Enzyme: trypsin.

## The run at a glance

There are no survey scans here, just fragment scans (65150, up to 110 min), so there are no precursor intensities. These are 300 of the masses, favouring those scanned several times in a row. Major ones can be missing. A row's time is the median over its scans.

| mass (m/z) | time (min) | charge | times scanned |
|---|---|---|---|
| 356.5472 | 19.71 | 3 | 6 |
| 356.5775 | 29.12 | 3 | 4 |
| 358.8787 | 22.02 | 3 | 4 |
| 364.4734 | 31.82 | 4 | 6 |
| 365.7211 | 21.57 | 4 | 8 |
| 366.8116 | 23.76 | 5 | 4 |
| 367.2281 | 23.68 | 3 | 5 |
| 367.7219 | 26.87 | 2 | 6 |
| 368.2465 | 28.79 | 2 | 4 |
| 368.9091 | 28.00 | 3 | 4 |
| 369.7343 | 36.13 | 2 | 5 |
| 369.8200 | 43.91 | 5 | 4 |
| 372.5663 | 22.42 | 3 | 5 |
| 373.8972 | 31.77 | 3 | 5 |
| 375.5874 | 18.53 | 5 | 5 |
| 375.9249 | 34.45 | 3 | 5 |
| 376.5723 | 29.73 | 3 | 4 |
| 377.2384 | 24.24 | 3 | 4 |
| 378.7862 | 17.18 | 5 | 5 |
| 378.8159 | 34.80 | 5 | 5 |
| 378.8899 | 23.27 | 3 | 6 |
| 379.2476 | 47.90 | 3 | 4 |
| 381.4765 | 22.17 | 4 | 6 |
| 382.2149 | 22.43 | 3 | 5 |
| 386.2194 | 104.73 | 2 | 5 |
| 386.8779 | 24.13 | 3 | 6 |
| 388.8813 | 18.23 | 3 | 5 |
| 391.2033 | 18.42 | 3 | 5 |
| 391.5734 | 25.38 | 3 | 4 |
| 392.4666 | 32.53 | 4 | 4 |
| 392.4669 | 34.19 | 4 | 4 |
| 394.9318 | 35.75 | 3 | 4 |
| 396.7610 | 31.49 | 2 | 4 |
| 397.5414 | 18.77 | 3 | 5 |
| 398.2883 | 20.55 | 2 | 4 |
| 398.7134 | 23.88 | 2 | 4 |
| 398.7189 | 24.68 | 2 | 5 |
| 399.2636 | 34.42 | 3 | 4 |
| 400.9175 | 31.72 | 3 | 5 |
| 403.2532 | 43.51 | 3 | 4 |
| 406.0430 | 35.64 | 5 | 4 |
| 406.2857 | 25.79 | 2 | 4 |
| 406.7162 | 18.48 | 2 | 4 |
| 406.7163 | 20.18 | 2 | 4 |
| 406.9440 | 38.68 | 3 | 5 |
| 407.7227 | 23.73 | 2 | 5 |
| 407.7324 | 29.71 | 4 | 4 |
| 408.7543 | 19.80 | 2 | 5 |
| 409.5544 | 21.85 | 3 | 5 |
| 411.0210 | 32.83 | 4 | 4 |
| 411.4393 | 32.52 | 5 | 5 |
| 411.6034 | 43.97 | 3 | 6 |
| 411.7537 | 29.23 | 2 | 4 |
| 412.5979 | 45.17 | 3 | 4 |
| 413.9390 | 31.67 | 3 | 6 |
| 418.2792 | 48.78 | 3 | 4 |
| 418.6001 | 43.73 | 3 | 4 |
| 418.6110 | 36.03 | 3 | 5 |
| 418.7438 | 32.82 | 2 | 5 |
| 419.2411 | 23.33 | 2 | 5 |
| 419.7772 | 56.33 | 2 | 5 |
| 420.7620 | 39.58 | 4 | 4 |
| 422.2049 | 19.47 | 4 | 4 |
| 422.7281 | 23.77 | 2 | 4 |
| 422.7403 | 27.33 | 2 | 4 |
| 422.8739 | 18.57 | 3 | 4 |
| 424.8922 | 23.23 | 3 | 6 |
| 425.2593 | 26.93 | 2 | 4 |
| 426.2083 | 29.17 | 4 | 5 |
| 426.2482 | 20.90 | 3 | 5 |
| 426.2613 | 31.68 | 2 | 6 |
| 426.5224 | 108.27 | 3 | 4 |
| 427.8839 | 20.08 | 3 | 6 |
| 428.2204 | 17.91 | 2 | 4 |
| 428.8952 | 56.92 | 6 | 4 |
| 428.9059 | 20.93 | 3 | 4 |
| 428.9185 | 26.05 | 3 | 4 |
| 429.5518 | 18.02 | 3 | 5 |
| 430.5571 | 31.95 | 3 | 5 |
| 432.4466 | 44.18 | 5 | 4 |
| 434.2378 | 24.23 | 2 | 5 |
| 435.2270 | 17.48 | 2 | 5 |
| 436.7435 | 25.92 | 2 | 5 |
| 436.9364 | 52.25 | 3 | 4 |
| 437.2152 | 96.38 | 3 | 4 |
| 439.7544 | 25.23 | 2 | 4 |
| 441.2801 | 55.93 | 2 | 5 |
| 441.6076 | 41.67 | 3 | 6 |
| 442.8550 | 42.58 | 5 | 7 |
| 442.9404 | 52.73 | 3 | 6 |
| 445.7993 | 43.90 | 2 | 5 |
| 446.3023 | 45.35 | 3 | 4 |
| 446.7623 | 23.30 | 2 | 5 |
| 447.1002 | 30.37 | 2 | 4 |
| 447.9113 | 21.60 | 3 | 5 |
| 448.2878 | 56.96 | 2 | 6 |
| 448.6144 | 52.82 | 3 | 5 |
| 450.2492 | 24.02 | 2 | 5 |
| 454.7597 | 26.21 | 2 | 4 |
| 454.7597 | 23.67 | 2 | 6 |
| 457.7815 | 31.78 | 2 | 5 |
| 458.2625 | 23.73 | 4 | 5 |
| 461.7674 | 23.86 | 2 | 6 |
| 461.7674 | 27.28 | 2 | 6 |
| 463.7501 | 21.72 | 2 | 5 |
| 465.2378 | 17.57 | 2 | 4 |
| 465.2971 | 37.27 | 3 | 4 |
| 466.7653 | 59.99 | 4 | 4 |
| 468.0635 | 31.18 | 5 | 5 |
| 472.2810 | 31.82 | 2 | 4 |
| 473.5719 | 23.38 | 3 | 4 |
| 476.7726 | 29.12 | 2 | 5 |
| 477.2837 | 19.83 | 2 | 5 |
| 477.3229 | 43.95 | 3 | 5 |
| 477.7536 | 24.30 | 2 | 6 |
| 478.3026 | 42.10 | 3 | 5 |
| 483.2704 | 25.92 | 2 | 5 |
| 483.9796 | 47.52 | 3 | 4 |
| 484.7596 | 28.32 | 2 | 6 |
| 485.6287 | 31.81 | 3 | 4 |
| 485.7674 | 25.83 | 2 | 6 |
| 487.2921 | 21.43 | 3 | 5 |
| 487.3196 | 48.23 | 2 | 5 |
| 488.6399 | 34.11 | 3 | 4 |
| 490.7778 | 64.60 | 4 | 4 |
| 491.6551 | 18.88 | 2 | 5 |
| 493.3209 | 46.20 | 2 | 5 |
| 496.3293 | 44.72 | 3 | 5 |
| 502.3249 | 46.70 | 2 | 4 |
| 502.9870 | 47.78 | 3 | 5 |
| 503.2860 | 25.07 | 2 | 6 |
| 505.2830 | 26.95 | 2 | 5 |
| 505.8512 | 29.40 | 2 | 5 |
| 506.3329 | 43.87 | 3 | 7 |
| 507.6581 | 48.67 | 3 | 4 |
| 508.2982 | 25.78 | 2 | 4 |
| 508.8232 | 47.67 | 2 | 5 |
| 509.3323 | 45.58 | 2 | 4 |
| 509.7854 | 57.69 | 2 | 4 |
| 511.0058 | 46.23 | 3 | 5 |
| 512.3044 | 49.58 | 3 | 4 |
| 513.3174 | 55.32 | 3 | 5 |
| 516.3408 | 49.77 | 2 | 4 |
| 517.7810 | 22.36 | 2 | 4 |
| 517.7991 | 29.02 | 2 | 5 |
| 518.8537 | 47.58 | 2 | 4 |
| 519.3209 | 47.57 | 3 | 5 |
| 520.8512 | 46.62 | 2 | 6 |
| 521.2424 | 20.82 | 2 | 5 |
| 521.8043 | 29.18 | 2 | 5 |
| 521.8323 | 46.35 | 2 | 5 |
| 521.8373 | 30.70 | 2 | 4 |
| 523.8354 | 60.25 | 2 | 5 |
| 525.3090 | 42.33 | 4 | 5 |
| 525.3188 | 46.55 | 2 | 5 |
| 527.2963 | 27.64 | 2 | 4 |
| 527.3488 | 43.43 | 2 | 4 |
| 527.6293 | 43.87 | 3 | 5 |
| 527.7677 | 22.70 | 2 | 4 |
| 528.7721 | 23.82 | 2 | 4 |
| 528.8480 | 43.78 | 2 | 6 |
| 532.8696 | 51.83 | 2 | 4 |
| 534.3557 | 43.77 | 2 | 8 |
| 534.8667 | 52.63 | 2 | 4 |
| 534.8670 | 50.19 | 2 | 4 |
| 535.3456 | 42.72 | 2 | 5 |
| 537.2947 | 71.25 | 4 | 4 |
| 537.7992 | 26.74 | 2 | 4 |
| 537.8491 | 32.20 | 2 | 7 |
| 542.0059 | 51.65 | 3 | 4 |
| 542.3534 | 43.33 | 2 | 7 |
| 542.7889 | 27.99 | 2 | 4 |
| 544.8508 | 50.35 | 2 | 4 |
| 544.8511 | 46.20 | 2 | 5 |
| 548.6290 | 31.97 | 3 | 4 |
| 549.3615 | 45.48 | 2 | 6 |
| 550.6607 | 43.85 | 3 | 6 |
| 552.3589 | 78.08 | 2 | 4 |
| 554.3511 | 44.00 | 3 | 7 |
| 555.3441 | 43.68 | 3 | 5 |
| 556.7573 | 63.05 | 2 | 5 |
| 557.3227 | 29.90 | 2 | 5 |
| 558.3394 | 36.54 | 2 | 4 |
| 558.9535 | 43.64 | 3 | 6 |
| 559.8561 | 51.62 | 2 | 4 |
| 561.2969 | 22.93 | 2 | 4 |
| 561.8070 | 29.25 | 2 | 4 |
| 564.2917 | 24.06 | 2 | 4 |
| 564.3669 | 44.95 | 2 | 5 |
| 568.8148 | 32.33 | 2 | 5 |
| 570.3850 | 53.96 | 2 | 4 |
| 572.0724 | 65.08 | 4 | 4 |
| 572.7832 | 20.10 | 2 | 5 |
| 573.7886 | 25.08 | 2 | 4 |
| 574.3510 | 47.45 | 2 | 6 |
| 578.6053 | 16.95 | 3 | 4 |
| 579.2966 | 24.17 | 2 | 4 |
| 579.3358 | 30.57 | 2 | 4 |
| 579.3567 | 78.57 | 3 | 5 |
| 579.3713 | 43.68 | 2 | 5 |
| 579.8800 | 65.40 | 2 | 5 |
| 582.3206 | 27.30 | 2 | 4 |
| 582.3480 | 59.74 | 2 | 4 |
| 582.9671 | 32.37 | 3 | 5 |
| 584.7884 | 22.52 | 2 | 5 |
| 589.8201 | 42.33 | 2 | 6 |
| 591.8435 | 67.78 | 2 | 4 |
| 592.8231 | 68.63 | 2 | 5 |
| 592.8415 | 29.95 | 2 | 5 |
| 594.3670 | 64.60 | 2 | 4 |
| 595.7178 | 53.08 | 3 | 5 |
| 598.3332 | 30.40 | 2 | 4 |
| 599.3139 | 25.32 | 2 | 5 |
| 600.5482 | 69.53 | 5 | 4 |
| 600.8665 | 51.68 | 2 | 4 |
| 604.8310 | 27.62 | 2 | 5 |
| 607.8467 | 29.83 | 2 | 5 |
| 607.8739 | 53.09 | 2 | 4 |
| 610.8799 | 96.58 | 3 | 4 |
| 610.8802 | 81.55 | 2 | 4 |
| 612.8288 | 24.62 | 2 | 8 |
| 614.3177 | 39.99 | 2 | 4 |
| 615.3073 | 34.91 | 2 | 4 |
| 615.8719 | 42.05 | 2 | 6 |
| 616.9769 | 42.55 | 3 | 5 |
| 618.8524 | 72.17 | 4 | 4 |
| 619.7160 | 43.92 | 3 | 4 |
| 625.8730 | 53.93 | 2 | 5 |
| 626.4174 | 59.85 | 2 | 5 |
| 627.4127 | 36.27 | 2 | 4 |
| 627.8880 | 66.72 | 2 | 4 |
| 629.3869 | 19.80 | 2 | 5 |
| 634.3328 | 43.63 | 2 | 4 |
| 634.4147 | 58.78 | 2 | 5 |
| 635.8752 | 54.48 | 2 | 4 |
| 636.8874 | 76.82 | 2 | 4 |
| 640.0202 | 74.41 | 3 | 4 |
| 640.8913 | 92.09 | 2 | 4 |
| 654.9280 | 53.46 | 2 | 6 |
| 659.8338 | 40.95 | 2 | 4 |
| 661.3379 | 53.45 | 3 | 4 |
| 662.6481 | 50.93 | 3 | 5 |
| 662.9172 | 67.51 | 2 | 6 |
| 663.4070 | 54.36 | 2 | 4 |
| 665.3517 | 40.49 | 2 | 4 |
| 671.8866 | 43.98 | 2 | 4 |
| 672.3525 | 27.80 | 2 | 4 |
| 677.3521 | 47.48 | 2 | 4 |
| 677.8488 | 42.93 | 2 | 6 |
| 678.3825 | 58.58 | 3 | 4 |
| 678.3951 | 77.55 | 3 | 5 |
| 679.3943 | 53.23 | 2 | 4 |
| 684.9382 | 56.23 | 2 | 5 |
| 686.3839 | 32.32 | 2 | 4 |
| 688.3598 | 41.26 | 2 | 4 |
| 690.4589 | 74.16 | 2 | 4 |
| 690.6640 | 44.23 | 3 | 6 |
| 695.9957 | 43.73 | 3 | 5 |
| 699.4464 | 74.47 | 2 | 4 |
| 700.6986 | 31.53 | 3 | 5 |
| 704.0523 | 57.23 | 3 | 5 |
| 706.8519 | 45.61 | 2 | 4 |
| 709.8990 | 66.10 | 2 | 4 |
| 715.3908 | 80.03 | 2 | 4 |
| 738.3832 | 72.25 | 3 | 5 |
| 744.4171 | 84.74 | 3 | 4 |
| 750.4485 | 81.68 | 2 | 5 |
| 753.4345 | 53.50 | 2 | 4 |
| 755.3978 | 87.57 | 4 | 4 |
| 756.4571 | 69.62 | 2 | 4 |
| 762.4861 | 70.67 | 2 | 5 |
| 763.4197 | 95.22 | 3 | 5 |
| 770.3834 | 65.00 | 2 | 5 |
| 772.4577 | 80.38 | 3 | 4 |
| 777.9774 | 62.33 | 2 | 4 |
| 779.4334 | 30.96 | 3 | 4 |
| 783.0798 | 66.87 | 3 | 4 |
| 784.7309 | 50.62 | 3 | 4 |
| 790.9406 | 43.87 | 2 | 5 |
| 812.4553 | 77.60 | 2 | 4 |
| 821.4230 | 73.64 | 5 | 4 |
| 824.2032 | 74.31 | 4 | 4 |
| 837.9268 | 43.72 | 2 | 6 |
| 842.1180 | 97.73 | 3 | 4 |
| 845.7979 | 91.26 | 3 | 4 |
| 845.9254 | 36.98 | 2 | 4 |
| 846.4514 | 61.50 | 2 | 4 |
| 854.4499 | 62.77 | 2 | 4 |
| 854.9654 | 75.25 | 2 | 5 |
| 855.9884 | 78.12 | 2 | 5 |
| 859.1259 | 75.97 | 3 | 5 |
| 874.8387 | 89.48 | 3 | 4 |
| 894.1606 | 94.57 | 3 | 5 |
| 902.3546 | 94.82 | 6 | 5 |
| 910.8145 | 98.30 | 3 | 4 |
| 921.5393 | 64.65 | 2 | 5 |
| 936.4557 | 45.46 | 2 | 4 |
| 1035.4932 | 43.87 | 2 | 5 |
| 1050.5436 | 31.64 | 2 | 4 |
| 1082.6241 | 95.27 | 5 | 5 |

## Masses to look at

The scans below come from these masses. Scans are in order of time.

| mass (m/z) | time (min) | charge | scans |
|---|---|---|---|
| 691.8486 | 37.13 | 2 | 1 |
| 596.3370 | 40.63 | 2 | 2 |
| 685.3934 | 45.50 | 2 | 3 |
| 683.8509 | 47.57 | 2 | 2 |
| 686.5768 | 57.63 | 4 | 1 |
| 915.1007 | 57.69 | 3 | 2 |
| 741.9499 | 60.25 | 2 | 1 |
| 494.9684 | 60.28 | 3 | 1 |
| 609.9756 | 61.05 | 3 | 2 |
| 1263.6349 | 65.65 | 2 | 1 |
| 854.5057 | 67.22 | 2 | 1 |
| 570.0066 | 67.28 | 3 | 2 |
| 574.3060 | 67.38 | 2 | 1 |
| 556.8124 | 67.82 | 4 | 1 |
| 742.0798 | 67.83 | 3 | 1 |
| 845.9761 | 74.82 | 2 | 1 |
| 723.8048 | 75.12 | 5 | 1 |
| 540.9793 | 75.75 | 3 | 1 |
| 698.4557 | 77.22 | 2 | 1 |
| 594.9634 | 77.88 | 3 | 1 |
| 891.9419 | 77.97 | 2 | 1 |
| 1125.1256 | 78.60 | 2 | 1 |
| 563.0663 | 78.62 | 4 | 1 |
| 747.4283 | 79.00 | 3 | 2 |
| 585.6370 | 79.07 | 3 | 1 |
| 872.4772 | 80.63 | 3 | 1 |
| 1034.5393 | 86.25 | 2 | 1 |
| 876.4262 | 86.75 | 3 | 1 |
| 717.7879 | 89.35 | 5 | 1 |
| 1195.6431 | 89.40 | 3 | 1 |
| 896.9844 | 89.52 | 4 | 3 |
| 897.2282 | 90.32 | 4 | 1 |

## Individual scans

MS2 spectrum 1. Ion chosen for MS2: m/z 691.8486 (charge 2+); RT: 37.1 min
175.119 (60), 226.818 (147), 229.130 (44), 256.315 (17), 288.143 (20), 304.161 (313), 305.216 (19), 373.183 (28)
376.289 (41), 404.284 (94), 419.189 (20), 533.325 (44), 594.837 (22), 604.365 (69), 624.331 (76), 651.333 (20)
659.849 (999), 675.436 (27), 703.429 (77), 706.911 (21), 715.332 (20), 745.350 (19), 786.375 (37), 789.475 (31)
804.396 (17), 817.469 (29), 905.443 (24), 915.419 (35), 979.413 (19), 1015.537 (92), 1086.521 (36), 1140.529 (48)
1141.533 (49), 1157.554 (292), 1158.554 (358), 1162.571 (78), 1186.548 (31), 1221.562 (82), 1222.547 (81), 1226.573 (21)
Proposed sequence: (+304.21)-VEAVNM(+15.99)DER (secure)
Assigned peaks:
y_1: 175.12
y_2: 304.16
intact tag: 305.22
a_1: 376.29
b_1: 404.28
y_3: 419.19
b_2: 533.33
b_3: 604.37
precursor-CH4SO^2: 659.85
a_4: 675.44
b_4: 703.43
y_6-CH4SO: 715.33
y_7-CH4SO: 786.38
a_5: 789.48
b_5: 817.47
y_8-CH4SO: 915.42
y_8: 979.41
b_7-CH4SO: 1015.54

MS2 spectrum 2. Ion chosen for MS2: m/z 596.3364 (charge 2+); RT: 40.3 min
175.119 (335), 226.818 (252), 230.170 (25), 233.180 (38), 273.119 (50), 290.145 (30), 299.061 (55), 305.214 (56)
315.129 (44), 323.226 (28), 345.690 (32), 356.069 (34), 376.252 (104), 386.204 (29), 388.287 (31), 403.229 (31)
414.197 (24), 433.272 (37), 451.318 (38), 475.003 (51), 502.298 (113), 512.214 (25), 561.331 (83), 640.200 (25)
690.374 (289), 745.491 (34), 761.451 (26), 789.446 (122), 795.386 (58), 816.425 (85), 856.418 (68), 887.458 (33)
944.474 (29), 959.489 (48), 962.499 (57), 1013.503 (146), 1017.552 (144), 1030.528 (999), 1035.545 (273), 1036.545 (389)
Proposed sequence: (+304.21)-AGQEVLN(+0.98)R (secure)
Assigned peaks:
y_1: 175.12
y_2-NH3: 273.12
y_2: 290.15
intact tag: 305.21
internal-GQE: 315.13
b_1: 376.25
y_3-NH3: 386.20
y_3: 403.23
internal-GQEV: 414.20
b_2: 433.27
y_4: 502.30
b_3: 561.33
b_4: 690.37
a_5: 761.45
b_5: 789.45
y_7: 816.43
b_7: 1017.55

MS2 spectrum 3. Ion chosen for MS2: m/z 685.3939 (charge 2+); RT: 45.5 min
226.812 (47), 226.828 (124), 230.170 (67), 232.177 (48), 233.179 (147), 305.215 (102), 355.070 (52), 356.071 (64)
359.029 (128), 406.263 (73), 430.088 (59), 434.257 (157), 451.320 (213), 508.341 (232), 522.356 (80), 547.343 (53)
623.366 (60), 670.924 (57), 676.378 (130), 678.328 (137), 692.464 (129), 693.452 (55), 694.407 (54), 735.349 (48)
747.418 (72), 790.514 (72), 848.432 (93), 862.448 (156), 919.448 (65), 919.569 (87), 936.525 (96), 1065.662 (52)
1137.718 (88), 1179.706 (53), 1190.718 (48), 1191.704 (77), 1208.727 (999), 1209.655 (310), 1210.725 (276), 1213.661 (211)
Proposed sequence: (+304.21)-EEDGLAK(+304.21) (secure)
Assigned peaks:
intact tag: 305.22
a_1: 406.26
b_1: 434.26
y_1: 451.32
y_2: 522.36
b_3: 678.33
y_4: 692.46
b_4: 735.35
b_5: 848.43
y_6: 936.53

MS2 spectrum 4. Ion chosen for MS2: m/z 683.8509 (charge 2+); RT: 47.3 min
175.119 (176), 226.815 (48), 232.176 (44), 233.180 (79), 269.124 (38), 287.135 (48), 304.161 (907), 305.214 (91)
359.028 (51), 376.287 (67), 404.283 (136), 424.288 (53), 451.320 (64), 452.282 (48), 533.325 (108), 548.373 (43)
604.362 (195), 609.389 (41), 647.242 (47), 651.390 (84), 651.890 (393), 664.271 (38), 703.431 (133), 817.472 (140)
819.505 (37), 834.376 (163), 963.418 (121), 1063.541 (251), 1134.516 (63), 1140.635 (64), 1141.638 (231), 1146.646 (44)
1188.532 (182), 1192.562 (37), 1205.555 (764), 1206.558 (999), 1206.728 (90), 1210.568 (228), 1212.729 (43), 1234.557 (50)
Compared with scan 1, this peptide measures about 16.00 Da lighter. The peaks in common include scan 1's b_1, b_2, b_3, b_4, b_5, y_1 and y_2. Moved by the same mass: that scan's y_8 to 963.42.
Proposed sequence: (+304.21)-VEAVNMDER (secure)
Assigned peaks:
y_1: 175.12
y_2-NH3: 287.14
y_2: 304.16
intact tag: 305.21
a_1: 376.29
b_1: 404.28
b_2: 533.33
b_3: 604.36
y_5-NH3: 647.24
y_5: 664.27
b_4: 703.43
b_5: 817.47
y_7: 834.38
y_8: 963.42
b_7: 1063.54

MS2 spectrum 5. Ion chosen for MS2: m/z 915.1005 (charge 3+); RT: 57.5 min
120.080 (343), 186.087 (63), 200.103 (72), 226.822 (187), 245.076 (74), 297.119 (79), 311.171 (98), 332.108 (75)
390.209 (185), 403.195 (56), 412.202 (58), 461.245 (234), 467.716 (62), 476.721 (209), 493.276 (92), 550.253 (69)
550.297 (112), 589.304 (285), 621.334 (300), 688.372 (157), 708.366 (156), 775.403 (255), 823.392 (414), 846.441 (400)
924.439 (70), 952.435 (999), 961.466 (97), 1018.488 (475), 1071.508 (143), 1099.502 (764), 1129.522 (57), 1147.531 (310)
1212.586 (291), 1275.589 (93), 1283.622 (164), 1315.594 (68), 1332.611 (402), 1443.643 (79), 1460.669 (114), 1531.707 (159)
Proposed sequence: (+304.21)-GMGASDEFIAQGQEGDASVQAGGTR (secure)
Assigned peaks:
immonium F: 120.08
internal-QG: 186.09
internal-AQ: 200.10
internal-DE: 245.08
internal-SDE: 332.11
y_4: 390.21
y_5: 461.25
b_2: 493.28
b_3: 550.30
y_6: 589.30
b_4: 621.33
y_7: 688.37
b_5: 708.37
y_8: 775.40
b_6: 823.39
y_9: 846.44
a_7: 924.44
b_7: 952.44
y_10: 961.47
y_11: 1018.49
a_8: 1071.51
b_8: 1099.50
y_12-H2O: 1129.52
y_12: 1147.53
b_9: 1212.59
y_13: 1275.59
b_10: 1283.62
y_14-NH3: 1315.59
y_14: 1332.61
y_15-NH3: 1443.64
y_15: 1460.67
y_16: 1531.71

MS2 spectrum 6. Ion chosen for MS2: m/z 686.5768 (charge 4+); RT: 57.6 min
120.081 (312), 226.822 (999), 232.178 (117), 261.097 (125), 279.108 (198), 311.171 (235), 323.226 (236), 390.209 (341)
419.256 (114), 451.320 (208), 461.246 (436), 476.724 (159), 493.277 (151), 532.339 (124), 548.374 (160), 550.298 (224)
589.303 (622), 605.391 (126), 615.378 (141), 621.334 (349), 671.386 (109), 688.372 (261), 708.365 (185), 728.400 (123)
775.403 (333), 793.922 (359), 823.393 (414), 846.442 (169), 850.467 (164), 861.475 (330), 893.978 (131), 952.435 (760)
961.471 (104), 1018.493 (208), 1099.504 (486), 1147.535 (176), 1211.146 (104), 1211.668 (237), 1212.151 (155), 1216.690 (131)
The same neutral mass as scan 5, in a different charge state and at about the same time. Shared peaks include that scan's y_5, y_6, y_7, y_8, y_9, y_10, y_11 and y_12.
Proposed sequence: (+304.21)-GMGASDEFIAQGQEGDASVQAGGTR (secure)
Assigned peaks:
immonium F: 120.08
y_4: 390.21
y_5: 461.25
b_2: 493.28
b_3: 550.30
y_6: 589.30
b_4: 621.33
y_7: 688.37
b_5: 708.37
y_8: 775.40
b_6: 823.39
y_9: 846.44
b_7: 952.44
y_10: 961.47
y_11: 1018.49
b_8: 1099.50
y_12: 1147.54

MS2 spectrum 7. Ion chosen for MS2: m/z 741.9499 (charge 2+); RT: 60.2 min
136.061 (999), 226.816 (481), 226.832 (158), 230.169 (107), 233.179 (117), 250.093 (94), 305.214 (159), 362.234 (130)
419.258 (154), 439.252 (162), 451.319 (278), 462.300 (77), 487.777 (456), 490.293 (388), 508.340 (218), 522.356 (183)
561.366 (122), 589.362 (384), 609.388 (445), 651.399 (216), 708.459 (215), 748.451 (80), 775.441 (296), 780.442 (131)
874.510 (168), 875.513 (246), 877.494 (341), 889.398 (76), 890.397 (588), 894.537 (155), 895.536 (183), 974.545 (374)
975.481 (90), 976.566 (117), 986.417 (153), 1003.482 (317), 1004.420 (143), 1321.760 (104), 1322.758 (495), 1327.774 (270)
Proposed sequence: (+304.21)-GQVWVTGK(+304.21) (secure)
Assigned peaks:
intact tag: 305.21
b_1: 362.23
y_1: 451.32
a_2: 462.30
b_2: 490.29
y_2: 508.34
a_3: 561.37
b_3: 589.36
y_3: 609.39
y_4: 708.46
b_4: 775.44
b_5: 874.51
y_5: 894.54

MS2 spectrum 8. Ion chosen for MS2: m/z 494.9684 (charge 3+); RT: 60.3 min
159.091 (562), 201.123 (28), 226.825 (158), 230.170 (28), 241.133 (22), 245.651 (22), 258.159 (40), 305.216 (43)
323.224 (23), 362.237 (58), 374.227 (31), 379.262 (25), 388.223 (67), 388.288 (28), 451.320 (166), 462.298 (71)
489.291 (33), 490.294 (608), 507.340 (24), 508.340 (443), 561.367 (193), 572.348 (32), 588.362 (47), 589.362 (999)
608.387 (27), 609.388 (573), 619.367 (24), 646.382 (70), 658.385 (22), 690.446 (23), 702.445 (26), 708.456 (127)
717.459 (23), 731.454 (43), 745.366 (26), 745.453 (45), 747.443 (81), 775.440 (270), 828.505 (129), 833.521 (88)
Same neutral mass as scan 7, at another charge and at about the same time. The peaks in common include scan 7's b_1, b_2, b_3, b_4, y_1, y_2, y_3 and y_4.
Proposed sequence: (+304.21)-GQVWVTGK(+304.21) (secure)
Assigned peaks:
immonium W: 159.09
internal-VT: 201.12
intact tag: 305.22
b_1: 362.24
y_1: 451.32
a_2: 462.30
precursor-NH3^3: 489.29
b_2: 490.29
y_2: 508.34
a_3: 561.37
b_3: 589.36
y_3: 609.39
y_4-H2O: 690.45
y_4: 708.46
a_4: 747.44
b_4: 775.44

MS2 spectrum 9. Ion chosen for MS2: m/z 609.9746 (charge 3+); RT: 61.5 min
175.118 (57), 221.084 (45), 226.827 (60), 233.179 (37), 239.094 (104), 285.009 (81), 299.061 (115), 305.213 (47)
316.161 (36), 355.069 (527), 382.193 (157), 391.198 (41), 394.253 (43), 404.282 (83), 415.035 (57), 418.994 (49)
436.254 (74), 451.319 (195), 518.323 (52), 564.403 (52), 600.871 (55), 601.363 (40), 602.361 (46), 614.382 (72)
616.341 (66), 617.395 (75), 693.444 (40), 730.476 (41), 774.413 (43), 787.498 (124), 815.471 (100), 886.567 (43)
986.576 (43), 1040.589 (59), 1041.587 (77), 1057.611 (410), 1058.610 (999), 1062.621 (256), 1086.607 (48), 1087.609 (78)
Proposed sequence: (+304.21)-MPTM(+15.99)AAMC(+57.02)YK(+304.21) (favoured); alternatively (+304.21)-MPTMAAM(+15.99)C(+57.02)YK(+304.21) (outside chance)
Positional isomers that this scan does not fully resolve.
Assigned peaks (top candidate):
intact tag: 305.21
b_1: 436.25
y_1: 451.32
y_2: 614.38
b_3-H2O: 616.34
y_3: 774.41
Likely co-fragmented peptide: (+304.21)-VNVLGVASR (2+), giving y_1 175.12, b_2 518.32, y_6 602.36, b_3 617.40, b_4 730.48, b_5 787.50, y_8 815.47, b_6 886.57

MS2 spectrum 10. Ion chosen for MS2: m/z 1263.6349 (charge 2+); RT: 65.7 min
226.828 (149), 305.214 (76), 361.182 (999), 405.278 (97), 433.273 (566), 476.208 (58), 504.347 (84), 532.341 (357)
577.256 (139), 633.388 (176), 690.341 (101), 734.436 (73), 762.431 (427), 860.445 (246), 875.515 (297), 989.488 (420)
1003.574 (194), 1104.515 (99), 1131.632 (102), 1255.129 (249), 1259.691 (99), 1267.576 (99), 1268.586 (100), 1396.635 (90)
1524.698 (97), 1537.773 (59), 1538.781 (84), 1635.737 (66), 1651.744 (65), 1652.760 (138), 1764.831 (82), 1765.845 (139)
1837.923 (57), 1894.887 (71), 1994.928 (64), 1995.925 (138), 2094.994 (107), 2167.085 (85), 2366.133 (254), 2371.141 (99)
Proposed sequence: (+304.21)-QVTEIQQQYDEGLITDGER (secure)
Assigned peaks:
intact tag: 305.21
y_3: 361.18
a_1: 405.28
b_1: 433.27
y_4: 476.21
a_2: 504.35
b_2: 532.34
y_5: 577.26
b_3: 633.39
y_6: 690.34
a_4: 734.44
b_4: 762.43
y_8: 860.45
b_5: 875.52
y_9: 989.49
b_6: 1003.57
y_10: 1104.52
b_7: 1131.63
precursor-NH3^2: 1255.13
b_8: 1259.69
y_11: 1267.58
y_11 13C: 1268.59
b_10: 1537.77
b_10 13C: 1538.78
y_14: 1651.74
y_15: 1764.83
y_15 13C: 1765.85
y_17: 1994.93
y_17 13C: 1995.93

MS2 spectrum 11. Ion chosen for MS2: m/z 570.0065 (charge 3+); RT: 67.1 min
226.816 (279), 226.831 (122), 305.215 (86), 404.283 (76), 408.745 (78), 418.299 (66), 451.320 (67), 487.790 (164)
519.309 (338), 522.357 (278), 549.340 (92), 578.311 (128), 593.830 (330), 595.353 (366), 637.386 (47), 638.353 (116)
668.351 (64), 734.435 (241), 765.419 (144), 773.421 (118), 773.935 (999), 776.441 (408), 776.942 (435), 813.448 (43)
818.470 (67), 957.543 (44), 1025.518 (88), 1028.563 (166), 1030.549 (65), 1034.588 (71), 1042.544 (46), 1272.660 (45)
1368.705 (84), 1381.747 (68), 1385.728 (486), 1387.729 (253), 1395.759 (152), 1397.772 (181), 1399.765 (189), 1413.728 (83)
Proposed sequence: (+304.21)-VDWLRPDAK(+304.21) (secure)
Assigned peaks:
intact tag: 305.22
b_1: 404.28
y_1: 451.32
b_5^2: 487.79
b_2: 519.31
y_2: 522.36
b_7^2: 593.83
y_7^2: 595.35
y_3: 637.39
y_4: 734.44
b_4: 818.47
b_5-NH3: 957.54

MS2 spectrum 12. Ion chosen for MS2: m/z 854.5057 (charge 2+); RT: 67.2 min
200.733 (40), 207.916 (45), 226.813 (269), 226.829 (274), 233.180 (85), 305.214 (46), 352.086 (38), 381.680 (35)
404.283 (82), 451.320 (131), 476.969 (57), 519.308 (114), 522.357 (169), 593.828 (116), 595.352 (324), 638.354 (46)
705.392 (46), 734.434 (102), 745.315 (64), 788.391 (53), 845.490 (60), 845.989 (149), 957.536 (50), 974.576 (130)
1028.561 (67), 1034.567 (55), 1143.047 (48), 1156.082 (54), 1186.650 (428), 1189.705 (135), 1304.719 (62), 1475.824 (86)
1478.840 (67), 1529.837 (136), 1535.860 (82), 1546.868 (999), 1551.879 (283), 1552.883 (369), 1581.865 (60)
Same neutral mass as scan 11, at another charge and at about the same time. Recurring here: scan 11's b_1, b_2, b_7^2, y_1, y_2, y_4 and y_7^2.
Proposed sequence: (+304.21)-VDWLRPDAK(+304.21) (secure)
Assigned peaks:
intact tag: 305.21
b_1: 404.28
y_1: 451.32
b_2: 519.31
y_2: 522.36
b_7^2: 593.83
y_7^2: 595.35
b_3: 705.39
y_4: 734.43
precursor-H2O^2: 845.49
precursor-NH3^2: 845.99
b_5-NH3: 957.54
b_5: 974.58
b_7: 1186.65
y_7: 1189.71
y_8: 1304.72

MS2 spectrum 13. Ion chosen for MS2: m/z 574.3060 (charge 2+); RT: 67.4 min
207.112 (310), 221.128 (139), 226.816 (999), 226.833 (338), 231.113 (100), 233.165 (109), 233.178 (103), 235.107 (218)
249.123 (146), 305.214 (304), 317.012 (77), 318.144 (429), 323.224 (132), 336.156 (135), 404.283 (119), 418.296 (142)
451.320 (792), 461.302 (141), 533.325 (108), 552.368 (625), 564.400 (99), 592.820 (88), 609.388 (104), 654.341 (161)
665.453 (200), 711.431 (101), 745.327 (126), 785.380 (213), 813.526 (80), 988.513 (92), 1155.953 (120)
Proposed sequence: unidentified

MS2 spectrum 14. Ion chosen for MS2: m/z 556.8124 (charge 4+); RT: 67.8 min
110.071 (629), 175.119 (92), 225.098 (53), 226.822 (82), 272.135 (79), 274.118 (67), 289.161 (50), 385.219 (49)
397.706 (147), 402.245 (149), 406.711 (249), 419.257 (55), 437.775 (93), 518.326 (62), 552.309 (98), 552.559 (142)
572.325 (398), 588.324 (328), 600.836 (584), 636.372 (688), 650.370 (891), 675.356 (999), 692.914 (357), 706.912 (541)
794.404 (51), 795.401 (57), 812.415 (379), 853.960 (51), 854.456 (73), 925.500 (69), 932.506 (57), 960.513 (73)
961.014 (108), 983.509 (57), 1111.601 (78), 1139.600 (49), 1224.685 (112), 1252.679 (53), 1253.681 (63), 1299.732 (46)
Proposed sequence: (+304.21)-GGVSLRPGDGVIHSWLNR (secure)
Assigned peaks:
immonium H: 110.07
y_1: 175.12
internal-HS: 225.10
y_2-NH3: 272.14
internal-SW: 274.12
y_2: 289.16
y_3-NH3: 385.22
y_6-H2O^2: 397.71
y_3: 402.25
y_6^2: 406.71
b_2: 419.26
b_6^2: 437.78
b_3: 518.33
precursor-H2O^4: 552.31
precursor-NH3^4: 552.56
b_9^2: 572.33
y_4: 588.32
b_10^2: 600.84
b_11^2: 650.37
y_5: 675.36
b_12^2: 706.91
y_6-H2O: 794.40
y_6: 812.42
y_15^2: 853.96
y_15^2 13C: 854.46
y_7: 925.50
b_11: 1299.73

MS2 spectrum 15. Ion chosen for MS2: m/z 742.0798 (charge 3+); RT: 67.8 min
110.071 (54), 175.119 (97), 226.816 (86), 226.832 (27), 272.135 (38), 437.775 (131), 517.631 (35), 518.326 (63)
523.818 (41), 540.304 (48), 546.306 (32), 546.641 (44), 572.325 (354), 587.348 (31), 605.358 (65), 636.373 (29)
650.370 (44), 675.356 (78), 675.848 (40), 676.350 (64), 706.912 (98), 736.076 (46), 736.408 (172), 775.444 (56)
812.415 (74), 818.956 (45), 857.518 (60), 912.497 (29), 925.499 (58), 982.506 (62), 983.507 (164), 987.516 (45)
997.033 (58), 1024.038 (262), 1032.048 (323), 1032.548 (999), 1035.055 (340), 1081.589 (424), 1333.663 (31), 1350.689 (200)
The same neutral mass as scan 14, in a different charge state and at about the same time. The peaks in common include that scan's b_6^2, b_9^2, b_11^2, b_12^2, y_1, y_5, y_6 and y_7.
Proposed sequence: (+304.21)-GGVSLRPGDGVIHSWLNR (secure)
Assigned peaks:
immonium H: 110.07
y_1: 175.12
y_2-NH3: 272.14
b_6^2: 437.78
b_3: 518.33
b_9^2: 572.33
b_4-H2O: 587.35
b_4: 605.36
b_11^2: 650.37
y_5: 675.36
y_12^2: 675.85
y_12^2 13C: 676.35
b_12^2: 706.91
precursor-H2O^3: 736.08
precursor-NH3^3: 736.41
b_13^2: 775.44
y_6: 812.42
b_14^2: 818.96
b_6-NH3: 857.52
y_7: 925.50
y_9: 1081.59
y_12-NH3: 1333.66
y_12: 1350.69

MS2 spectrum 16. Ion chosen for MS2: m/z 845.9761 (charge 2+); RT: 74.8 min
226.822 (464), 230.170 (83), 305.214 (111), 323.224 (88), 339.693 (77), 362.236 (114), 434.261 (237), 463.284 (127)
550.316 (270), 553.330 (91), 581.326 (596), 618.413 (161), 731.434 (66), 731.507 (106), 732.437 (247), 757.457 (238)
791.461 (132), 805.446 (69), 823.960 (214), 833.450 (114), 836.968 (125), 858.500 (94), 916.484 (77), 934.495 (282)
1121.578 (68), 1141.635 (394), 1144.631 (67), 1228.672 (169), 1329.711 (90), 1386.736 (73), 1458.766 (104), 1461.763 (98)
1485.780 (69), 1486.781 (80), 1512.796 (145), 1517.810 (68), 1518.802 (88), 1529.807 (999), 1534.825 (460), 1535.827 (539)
Proposed sequence: (+304.21)-GTSPWTPLITSAR (secure)
Assigned peaks:
intact tag: 305.21
b_1: 362.24
b_2: 463.28
b_3: 550.32
y_7: 757.46
b_5: 833.45
precursor-H2O^2: 836.97
y_8: 858.50
b_6-H2O: 916.48
b_6: 934.50
y_10: 1141.64
b_8: 1144.63
y_11: 1228.67
y_12: 1329.71

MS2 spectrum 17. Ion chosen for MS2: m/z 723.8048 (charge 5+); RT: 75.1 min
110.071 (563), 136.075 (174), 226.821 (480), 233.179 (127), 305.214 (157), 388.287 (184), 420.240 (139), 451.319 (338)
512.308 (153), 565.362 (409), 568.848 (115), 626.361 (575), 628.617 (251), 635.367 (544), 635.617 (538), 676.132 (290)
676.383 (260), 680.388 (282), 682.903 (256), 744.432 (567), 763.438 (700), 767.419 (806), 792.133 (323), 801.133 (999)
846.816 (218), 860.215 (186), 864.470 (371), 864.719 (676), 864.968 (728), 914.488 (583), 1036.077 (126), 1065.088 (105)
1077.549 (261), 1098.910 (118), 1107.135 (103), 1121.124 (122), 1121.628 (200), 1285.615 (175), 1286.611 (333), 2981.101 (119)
Proposed sequence: (+304.21)-DGNK(+304.21)LDLYGK(+304.21)VDGLHYFSDNK(+304.21) (secure)
Assigned peaks:
immonium H: 110.07
immonium Y: 136.08
intact tag: 305.21
b_1: 420.24
y_1: 451.32
b_4^2: 512.31
y_2: 565.36
b_5^2: 568.85
b_6^2: 626.36
y_3: 680.39
b_7^2: 682.90
b_12^3: 744.43
b_13^3: 763.44
y_4: 767.42
b_14^3: 801.13
b_15^3: 846.82
y_5: 914.49
y_6: 1077.55
b_12-H2O^2: 1107.14

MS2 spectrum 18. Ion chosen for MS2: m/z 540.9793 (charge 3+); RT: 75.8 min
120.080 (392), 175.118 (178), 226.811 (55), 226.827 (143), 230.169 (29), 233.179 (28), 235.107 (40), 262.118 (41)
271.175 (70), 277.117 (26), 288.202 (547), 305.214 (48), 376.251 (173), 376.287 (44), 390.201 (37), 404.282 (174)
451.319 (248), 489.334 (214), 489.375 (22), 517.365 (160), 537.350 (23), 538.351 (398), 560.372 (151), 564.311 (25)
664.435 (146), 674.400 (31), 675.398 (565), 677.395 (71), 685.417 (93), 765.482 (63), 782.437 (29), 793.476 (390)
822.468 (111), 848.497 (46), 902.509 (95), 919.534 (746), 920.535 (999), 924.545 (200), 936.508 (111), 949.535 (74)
Proposed sequence: (+304.21)-AIADFNFSK(+304.21) (secure)
Assigned peaks:
immonium F: 120.08
intact tag: 305.21
b_1: 376.25
y_1: 451.32
b_2: 489.33
y_2: 538.35
b_3: 560.37
b_4: 675.40
y_3: 685.42
y_4-NH3: 782.44
b_5: 822.47
b_6: 936.51

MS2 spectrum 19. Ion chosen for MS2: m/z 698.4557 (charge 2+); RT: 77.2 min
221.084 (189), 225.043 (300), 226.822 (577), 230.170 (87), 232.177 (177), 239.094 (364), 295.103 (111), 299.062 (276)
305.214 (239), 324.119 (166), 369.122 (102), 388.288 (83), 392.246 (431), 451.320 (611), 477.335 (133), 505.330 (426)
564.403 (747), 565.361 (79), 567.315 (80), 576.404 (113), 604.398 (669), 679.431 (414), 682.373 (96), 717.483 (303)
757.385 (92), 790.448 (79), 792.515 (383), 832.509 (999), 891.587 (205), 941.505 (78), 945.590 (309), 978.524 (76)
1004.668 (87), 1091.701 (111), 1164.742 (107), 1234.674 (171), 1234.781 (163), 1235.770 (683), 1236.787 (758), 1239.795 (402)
Proposed sequence: (+304.21)-SLVLDIK(+304.21) (secure)
Assigned peaks:
intact tag: 305.21
b_1: 392.25
y_1: 451.32
a_2: 477.34
b_2: 505.33
y_2: 564.40
a_3: 576.40
b_3: 604.40
y_3: 679.43
b_4: 717.48
y_4: 792.52
b_5: 832.51
y_5: 891.59
b_6: 945.59
y_6: 1004.67

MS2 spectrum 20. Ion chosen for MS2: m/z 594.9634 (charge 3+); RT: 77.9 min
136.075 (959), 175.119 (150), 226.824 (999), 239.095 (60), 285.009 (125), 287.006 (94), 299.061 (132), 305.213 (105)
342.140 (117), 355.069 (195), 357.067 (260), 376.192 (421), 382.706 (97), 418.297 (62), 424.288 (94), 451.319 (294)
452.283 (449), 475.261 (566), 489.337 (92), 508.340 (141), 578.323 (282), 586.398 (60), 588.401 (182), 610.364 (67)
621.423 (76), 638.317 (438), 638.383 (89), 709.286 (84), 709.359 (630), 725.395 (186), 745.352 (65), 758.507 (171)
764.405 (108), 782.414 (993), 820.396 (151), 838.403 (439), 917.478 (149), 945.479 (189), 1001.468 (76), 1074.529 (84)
Proposed sequence: (+304.21)-FWSGYEAYVSNR (secure)
Assigned peaks:
immonium Y: 136.08
y_1: 175.12
intact tag: 305.21
y_3: 376.19
a_1: 424.29
b_1: 452.28
y_4: 475.26
a_2: 610.36
y_6: 709.36
b_3: 725.40
b_4-H2O: 764.41
b_4: 782.41
y_7-H2O: 820.40
y_7: 838.40
a_5: 917.48
b_5: 945.48
y_8: 1001.47
b_6: 1074.53

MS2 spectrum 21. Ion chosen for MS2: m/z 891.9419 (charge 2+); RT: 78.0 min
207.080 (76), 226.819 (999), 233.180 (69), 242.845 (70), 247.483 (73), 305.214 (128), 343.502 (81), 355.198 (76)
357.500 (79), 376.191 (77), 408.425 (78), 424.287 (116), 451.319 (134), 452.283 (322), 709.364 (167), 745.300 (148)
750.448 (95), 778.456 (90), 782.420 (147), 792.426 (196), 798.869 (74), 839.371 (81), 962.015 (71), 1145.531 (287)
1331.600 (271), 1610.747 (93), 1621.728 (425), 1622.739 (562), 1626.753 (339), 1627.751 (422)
Same neutral mass as scan 20, at another charge and at about the same time. Shared peaks include that scan's b_1, b_4, y_3 and y_6.
Proposed sequence: (+304.21)-FWSGYEAYVSNR (probable)
Assigned peaks:
intact tag: 305.21
y_3: 376.19
a_1: 424.29
b_1: 452.28
y_6: 709.36
b_4: 782.42
y_10: 1145.53
y_11: 1331.60

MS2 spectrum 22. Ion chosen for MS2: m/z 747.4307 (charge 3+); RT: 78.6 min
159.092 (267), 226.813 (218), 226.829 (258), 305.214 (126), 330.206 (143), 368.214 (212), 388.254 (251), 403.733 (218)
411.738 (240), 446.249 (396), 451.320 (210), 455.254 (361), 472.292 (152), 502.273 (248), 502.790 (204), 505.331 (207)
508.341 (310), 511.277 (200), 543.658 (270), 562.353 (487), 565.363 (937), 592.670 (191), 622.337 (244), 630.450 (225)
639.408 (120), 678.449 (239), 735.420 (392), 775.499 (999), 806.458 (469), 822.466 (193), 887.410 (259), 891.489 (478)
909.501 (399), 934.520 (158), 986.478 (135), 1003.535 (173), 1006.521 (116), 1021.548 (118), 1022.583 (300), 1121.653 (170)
Proposed sequence: (+304.21)-SIGPYSLVSQQ(+0.98)PLGGK(+304.21) (uncertain); alternatively (+304.21)-SIGPYSLVSQ(+0.98)QPLGGK(+304.21) (uncertain)
Positional isomers that this scan does not fully resolve.
Assigned peaks (top candidate):
intact tag: 305.21
y_5^2: 388.25
y_1: 451.32
b_2: 505.33
y_2: 508.34
b_3: 562.35
y_3: 565.36
y_4: 678.45
y_5: 775.50
b_5: 822.47
b_6-H2O: 891.49
b_6: 909.50
b_7: 1022.58
b_8: 1121.65

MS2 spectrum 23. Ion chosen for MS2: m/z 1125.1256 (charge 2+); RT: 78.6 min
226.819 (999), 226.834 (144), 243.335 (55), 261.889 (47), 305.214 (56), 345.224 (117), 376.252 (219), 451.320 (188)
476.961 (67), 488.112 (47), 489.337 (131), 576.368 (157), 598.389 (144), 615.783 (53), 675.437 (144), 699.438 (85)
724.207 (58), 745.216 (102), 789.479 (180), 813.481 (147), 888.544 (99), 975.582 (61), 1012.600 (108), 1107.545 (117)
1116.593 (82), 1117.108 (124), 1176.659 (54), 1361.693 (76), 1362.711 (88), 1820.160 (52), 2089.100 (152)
Proposed sequence: (+304.21)-ALSVNVSAENFNTFK(+304.21) (secure)
Assigned peaks:
intact tag: 305.21
b_1: 376.25
y_1: 451.32
b_2: 489.34
b_3: 576.37
y_2: 598.39
b_4: 675.44
y_3: 699.44
b_5: 789.48
y_4: 813.48
b_6: 888.54
b_7: 975.58
y_9: 1361.69

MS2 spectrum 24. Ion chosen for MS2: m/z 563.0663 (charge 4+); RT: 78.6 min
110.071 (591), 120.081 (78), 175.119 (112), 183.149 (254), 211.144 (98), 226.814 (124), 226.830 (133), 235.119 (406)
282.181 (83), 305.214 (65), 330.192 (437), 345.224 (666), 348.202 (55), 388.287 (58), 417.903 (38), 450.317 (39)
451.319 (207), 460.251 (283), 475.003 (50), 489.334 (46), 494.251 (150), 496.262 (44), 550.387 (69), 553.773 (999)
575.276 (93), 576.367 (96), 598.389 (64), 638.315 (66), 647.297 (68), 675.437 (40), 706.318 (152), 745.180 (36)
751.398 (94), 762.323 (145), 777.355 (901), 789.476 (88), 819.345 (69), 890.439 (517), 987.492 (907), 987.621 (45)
Same neutral mass as scan 23, at another charge and at about the same time. Shared peaks include that scan's b_2, b_3, b_4, b_5, y_1 and y_2.
Proposed sequence: (+304.21)-ALSVNVSAENFNTFK(+304.21) (probable)
Assigned peaks:
immonium F: 120.08
intact tag: 305.21
y_1: 451.32
b_2: 489.33
b_3: 576.37
y_2: 598.39
b_4: 675.44
b_5: 789.48

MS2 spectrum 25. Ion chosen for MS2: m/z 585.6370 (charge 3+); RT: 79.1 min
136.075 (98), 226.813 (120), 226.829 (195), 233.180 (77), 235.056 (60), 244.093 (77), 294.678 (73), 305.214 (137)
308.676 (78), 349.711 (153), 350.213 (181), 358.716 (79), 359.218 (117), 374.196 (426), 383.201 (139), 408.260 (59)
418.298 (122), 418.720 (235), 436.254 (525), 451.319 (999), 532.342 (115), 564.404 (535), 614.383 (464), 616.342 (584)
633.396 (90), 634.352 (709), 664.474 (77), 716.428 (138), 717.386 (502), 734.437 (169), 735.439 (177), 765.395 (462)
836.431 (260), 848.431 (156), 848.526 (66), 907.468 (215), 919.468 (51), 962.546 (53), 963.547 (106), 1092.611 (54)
Proposed sequence: (+304.21)-MPTMAAMCYK(+304.21) (secure)
Assigned peaks:
immonium Y: 136.08
internal-MC: 235.06
intact tag: 305.21
a_1: 408.26
b_1: 436.25
y_1: 451.32
y_2: 614.38
b_3-H2O: 616.34
b_3: 634.35
y_3: 717.39
b_4: 765.40
b_5: 836.43
y_4: 848.43
b_6: 907.47
y_5: 919.47

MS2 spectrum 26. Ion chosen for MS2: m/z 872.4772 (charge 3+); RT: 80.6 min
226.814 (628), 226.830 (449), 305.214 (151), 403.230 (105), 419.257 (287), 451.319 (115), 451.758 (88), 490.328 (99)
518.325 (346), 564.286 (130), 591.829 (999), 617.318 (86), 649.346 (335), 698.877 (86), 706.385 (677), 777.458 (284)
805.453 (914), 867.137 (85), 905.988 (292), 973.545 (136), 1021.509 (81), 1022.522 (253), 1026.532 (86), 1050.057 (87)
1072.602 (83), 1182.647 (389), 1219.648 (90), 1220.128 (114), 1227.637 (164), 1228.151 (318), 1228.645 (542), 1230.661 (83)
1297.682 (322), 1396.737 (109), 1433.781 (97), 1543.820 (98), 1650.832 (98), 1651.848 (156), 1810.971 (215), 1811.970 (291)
Proposed sequence: (+304.21)-NVMGVPAVFVN(+0.98)GK(+304.21)EFGQGR (secure)
Assigned peaks:
intact tag: 305.21
b_1: 419.26
a_2: 490.33
b_2: 518.33
y_5: 564.29
y_8^2: 591.83
y_9^2: 649.35
y_10^2: 698.88
b_4: 706.39
a_5: 777.46
b_5: 805.45
y_14^2: 905.99
b_7: 973.55
b_8: 1072.60
y_8: 1182.65
y_9: 1297.68
y_10: 1396.74
b_11: 1433.78
y_11: 1543.82
y_14: 1810.97
y_14 13C: 1811.97

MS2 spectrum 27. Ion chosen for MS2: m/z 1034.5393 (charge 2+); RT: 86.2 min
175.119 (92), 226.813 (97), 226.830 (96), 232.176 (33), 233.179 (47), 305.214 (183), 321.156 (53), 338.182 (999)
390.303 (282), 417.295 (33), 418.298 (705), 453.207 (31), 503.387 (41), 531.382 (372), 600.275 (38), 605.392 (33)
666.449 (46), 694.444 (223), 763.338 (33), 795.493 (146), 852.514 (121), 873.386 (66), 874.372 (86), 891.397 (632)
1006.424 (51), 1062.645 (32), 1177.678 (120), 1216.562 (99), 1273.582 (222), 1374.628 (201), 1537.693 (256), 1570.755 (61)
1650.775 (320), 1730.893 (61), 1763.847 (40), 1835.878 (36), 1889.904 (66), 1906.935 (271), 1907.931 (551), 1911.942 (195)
Proposed sequence: (+304.21)-IIYTGPIDQYFDYR (secure)
Assigned peaks:
y_1: 175.12
intact tag: 305.21
y_2-NH3: 321.16
y_2: 338.18
a_1: 390.30
b_1: 418.30
y_3: 453.21
a_2: 503.39
b_2: 531.38
y_4: 600.28
a_3: 666.45
b_3: 694.44
y_5: 763.34
b_4: 795.49
b_5: 852.51
y_6-H2O: 873.39
y_6-NH3: 874.37
y_6: 891.40
y_7: 1006.42
b_7: 1062.65
b_8: 1177.68
y_9: 1216.56
y_10: 1273.58
y_11: 1374.63
y_12: 1537.69
y_13: 1650.78
b_12: 1730.89

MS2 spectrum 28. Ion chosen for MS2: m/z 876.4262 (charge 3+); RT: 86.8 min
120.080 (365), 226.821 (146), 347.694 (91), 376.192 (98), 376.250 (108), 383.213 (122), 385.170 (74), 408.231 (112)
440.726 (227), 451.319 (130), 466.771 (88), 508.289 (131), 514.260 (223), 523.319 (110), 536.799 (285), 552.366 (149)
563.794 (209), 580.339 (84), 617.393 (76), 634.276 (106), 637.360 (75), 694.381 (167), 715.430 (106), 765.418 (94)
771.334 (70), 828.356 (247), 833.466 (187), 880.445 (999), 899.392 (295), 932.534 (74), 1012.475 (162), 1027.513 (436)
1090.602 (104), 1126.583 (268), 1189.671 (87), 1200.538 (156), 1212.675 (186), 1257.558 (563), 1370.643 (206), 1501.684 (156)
Proposed sequence: (+304.21)-AFGGGADFVMLGGMLAGHEESGGR (secure)
Assigned peaks:
immonium F: 120.08
y_4: 376.19
b_1: 376.25
b_2: 523.32
b_3: 580.34
y_6: 634.28
b_4: 637.36
b_5: 694.38
b_6: 765.42
y_7: 771.33
y_8: 828.36
b_7: 880.45
y_9: 899.39
y_10: 1012.48
b_8: 1027.51
b_9: 1126.58
y_12: 1200.54
y_13: 1257.56
y_14: 1370.64
y_15: 1501.68
Likely co-fragmented peptide: (+304.21)-LAQSEVTGVLLPTADLYTK(+304.21) (3+), giving y_1 451.32, y_2 552.37, b_3 617.39, y_3 715.43, b_5 833.47, b_6 932.53, b_8 1090.60, b_9 1189.67, y_8 1212.68

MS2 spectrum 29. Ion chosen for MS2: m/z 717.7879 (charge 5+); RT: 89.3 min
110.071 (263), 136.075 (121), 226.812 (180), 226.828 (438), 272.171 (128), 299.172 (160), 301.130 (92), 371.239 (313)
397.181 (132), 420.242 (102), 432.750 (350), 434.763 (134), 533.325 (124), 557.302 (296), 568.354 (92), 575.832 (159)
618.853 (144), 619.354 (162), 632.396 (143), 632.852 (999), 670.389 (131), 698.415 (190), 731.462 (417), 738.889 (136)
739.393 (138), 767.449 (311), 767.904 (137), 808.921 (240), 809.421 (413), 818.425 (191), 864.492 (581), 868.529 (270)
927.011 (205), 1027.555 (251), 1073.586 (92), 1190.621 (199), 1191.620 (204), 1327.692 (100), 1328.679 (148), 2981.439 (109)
Proposed sequence: (+304.21)-DLVVHPGAGNPDGTVLNALLHYYPPIADVPR (secure)
Assigned peaks:
immonium H: 110.07
immonium Y: 136.08
y_2: 272.17
internal-LNA: 299.17
internal-HY: 301.13
y_3: 371.24
internal-PGAGN: 397.18
b_1: 420.24
y_8^2: 432.75
b_5^2: 434.76
b_2: 533.33
y_5: 557.30
b_9^2: 575.83
b_3: 632.40
b_10^2: 632.85
y_6: 670.39
b_4: 731.46
b_12^2: 738.89
b_12^2 13C: 739.39
y_7: 767.45
b_14-H2O^2: 808.92
b_14-NH3^2: 809.42
y_8: 864.49
b_5: 868.53
y_9: 1027.56
y_10: 1190.62
y_10 13C: 1191.62
y_11: 1327.69

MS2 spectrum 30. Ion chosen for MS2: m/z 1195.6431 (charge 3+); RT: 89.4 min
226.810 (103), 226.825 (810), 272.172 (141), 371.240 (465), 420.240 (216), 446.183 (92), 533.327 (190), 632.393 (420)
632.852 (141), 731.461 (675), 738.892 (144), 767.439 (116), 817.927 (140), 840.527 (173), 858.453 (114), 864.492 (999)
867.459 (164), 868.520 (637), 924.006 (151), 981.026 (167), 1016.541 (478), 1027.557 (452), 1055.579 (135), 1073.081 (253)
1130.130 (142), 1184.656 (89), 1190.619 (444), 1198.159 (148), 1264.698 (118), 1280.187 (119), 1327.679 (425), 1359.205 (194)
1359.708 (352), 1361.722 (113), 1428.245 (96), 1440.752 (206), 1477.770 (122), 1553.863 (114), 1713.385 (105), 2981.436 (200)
The same neutral mass as scan 29, in a different charge state and at about the same time. The peaks in common include scan 29's b_12^2, y_2, y_3, y_7, y_8, y_9, y_10 and y_11.
Proposed sequence: (+304.21)-DLVVHPGAGNPDGTVLNALLHYYPPIADVPR (secure)
Assigned peaks:
y_2: 272.17
y_3: 371.24
b_1: 420.24
b_2: 533.33
b_3: 632.39
b_10^2: 632.85
b_4: 731.46
b_12^2: 738.89
y_7: 767.44
b_14^2: 817.93
a_5: 840.53
b_15-H2O^2: 858.45
y_8: 864.49
b_15^2: 867.46
b_5: 868.52
b_16^2: 924.01
b_17^2: 981.03
b_18^2: 1016.54
y_9: 1027.56
b_19^2: 1073.08
y_10: 1190.62
b_21^2: 1198.16
b_10: 1264.70
y_11: 1327.68
y_26^2: 1359.21
y_26^2 13C: 1359.71
y_12: 1440.75

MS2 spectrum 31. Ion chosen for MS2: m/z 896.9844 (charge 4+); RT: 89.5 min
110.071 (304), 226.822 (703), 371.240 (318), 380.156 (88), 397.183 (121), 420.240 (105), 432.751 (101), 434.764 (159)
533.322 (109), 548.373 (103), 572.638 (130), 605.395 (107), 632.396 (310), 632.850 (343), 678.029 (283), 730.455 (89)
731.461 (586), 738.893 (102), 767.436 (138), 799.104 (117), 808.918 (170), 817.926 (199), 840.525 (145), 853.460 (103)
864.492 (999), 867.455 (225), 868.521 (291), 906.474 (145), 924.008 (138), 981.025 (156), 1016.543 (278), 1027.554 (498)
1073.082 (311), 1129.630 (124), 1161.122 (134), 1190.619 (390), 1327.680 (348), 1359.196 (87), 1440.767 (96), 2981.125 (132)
The same neutral mass as scan 30, at another charge and at about the same time. Shared peaks include that scan's y_3, y_7, y_8, y_9, y_10, y_11, y_12 and y_26^2.
Proposed sequence: (+304.21)-DLVVHPGAGNPDGTVLNALLHYYPPIADVPR (secure)
Assigned peaks:
immonium H: 110.07
y_3: 371.24
internal-PGAGN: 397.18
b_1: 420.24
y_8^2: 432.75
b_5^2: 434.76
b_2: 533.32
b_3: 632.40
b_10^2: 632.85
b_4: 731.46
b_12^2: 738.89
y_7: 767.44
b_21^3: 799.10
b_14-H2O^2: 808.92
b_14^2: 817.93
a_5: 840.53
b_22^3: 853.46
y_8: 864.49
b_15^2: 867.46
b_5: 868.52
y_26^3: 906.47
b_16^2: 924.01
b_17^2: 981.03
b_18^2: 1016.54
y_9: 1027.55
b_19^2: 1073.08
b_20^2: 1129.63
y_21^2: 1161.12
y_10: 1190.62
y_11: 1327.68
y_26^2: 1359.20
y_12: 1440.77

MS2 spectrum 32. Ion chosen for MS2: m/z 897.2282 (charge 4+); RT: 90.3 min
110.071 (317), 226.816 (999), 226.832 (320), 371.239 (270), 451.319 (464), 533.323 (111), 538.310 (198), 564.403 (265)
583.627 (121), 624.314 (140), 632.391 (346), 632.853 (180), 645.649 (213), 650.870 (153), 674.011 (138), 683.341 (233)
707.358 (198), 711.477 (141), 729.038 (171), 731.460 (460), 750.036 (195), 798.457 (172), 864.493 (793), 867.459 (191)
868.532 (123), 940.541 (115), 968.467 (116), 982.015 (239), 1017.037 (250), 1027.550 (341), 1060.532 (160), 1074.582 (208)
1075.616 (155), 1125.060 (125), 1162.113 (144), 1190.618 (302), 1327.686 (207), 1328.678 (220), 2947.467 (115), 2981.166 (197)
Relative to scan 31, the neutral mass is about 0.98 Da heavier. Shared peaks include that scan's b_4, b_10^2, b_15^2, y_3, y_8, y_9, y_10 and y_11. Moved by the same mass, divided by the ion's charge: scan 31's b_18^2 to 1017.04.
Proposed sequence: (+304.21)-DLVVHPGAGNPDGTVLN(+0.98)ALLHYYPPIADVPR (favoured)
Assigned peaks:
immonium H: 110.07
y_3: 371.24
b_2: 533.32
b_8-H2O^2: 538.31
b_3: 632.39
b_10^2: 632.85
b_4: 731.46
y_8: 864.49
b_15^2: 867.46
b_18^2: 1017.04
y_9: 1027.55
b_8-H2O: 1075.62
y_10: 1190.62
y_11: 1327.69
y_11 13C: 1328.68

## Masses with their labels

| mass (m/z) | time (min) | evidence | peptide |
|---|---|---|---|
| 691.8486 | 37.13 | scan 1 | (+304.21)-VEAVNM(+15.99)DER |
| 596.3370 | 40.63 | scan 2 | (+304.21)-AGQEVLN(+0.98)R |
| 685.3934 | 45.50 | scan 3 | (+304.21)-EEDGLAK(+304.21) |
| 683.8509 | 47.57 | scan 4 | (+304.21)-VEAVNMDER |
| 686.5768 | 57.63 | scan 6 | (+304.21)-GMGASDEFIAQGQEGDASVQAGGTR |
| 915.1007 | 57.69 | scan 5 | (+304.21)-GMGASDEFIAQGQEGDASVQAGGTR |
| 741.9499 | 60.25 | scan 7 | (+304.21)-GQVWVTGK(+304.21) |
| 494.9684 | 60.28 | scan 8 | (+304.21)-GQVWVTGK(+304.21) |
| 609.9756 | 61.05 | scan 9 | (+304.21)-MPTM(+15.99)AAMC(+57.02)YK(+304.21) (site uncertain) |
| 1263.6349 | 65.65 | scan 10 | (+304.21)-QVTEIQQQYDEGLITDGER |
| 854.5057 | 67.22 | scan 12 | (+304.21)-VDWLRPDAK(+304.21) |
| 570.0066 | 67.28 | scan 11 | (+304.21)-VDWLRPDAK(+304.21) |
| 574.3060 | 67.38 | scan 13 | unlabelled |
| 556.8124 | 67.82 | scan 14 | (+304.21)-GGVSLRPGDGVIHSWLNR |
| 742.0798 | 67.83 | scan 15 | (+304.21)-GGVSLRPGDGVIHSWLNR |
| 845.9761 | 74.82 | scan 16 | (+304.21)-GTSPWTPLITSAR |
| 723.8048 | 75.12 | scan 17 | (+304.21)-DGNK(+304.21)LDLYGK(+304.21)VDGLHYFSDNK(+304.21) |
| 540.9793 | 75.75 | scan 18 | (+304.21)-AIADFNFSK(+304.21) |
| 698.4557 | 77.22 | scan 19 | (+304.21)-SLVLDIK(+304.21) |
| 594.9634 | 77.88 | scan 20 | (+304.21)-FWSGYEAYVSNR |
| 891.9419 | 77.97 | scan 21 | (+304.21)-FWSGYEAYVSNR |
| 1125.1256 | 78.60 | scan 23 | (+304.21)-ALSVNVSAENFNTFK(+304.21) |
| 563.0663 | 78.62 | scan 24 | (+304.21)-ALSVNVSAENFNTFK(+304.21) |
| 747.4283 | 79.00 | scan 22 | (+304.21)-SIGPYSLVSQQ(+0.98)PLGGK(+304.21) (site uncertain) |
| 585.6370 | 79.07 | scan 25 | (+304.21)-MPTMAAMCYK(+304.21) |
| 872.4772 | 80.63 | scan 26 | (+304.21)-NVMGVPAVFVN(+0.98)GK(+304.21)EFGQGR |
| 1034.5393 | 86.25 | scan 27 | (+304.21)-IIYTGPIDQYFDYR |
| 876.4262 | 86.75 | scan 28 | (+304.21)-AFGGGADFVMLGGMLAGHEESGGR |
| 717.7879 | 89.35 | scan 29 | (+304.21)-DLVVHPGAGNPDGTVLNALLHYYPPIADVPR |
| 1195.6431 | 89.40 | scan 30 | (+304.21)-DLVVHPGAGNPDGTVLNALLHYYPPIADVPR |
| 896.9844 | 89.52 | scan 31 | (+304.21)-DLVVHPGAGNPDGTVLNALLHYYPPIADVPR |
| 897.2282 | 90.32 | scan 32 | (+304.21)-DLVVHPGAGNPDGTVLN(+0.98)ALLHYYPPIADVPR (uncertain) |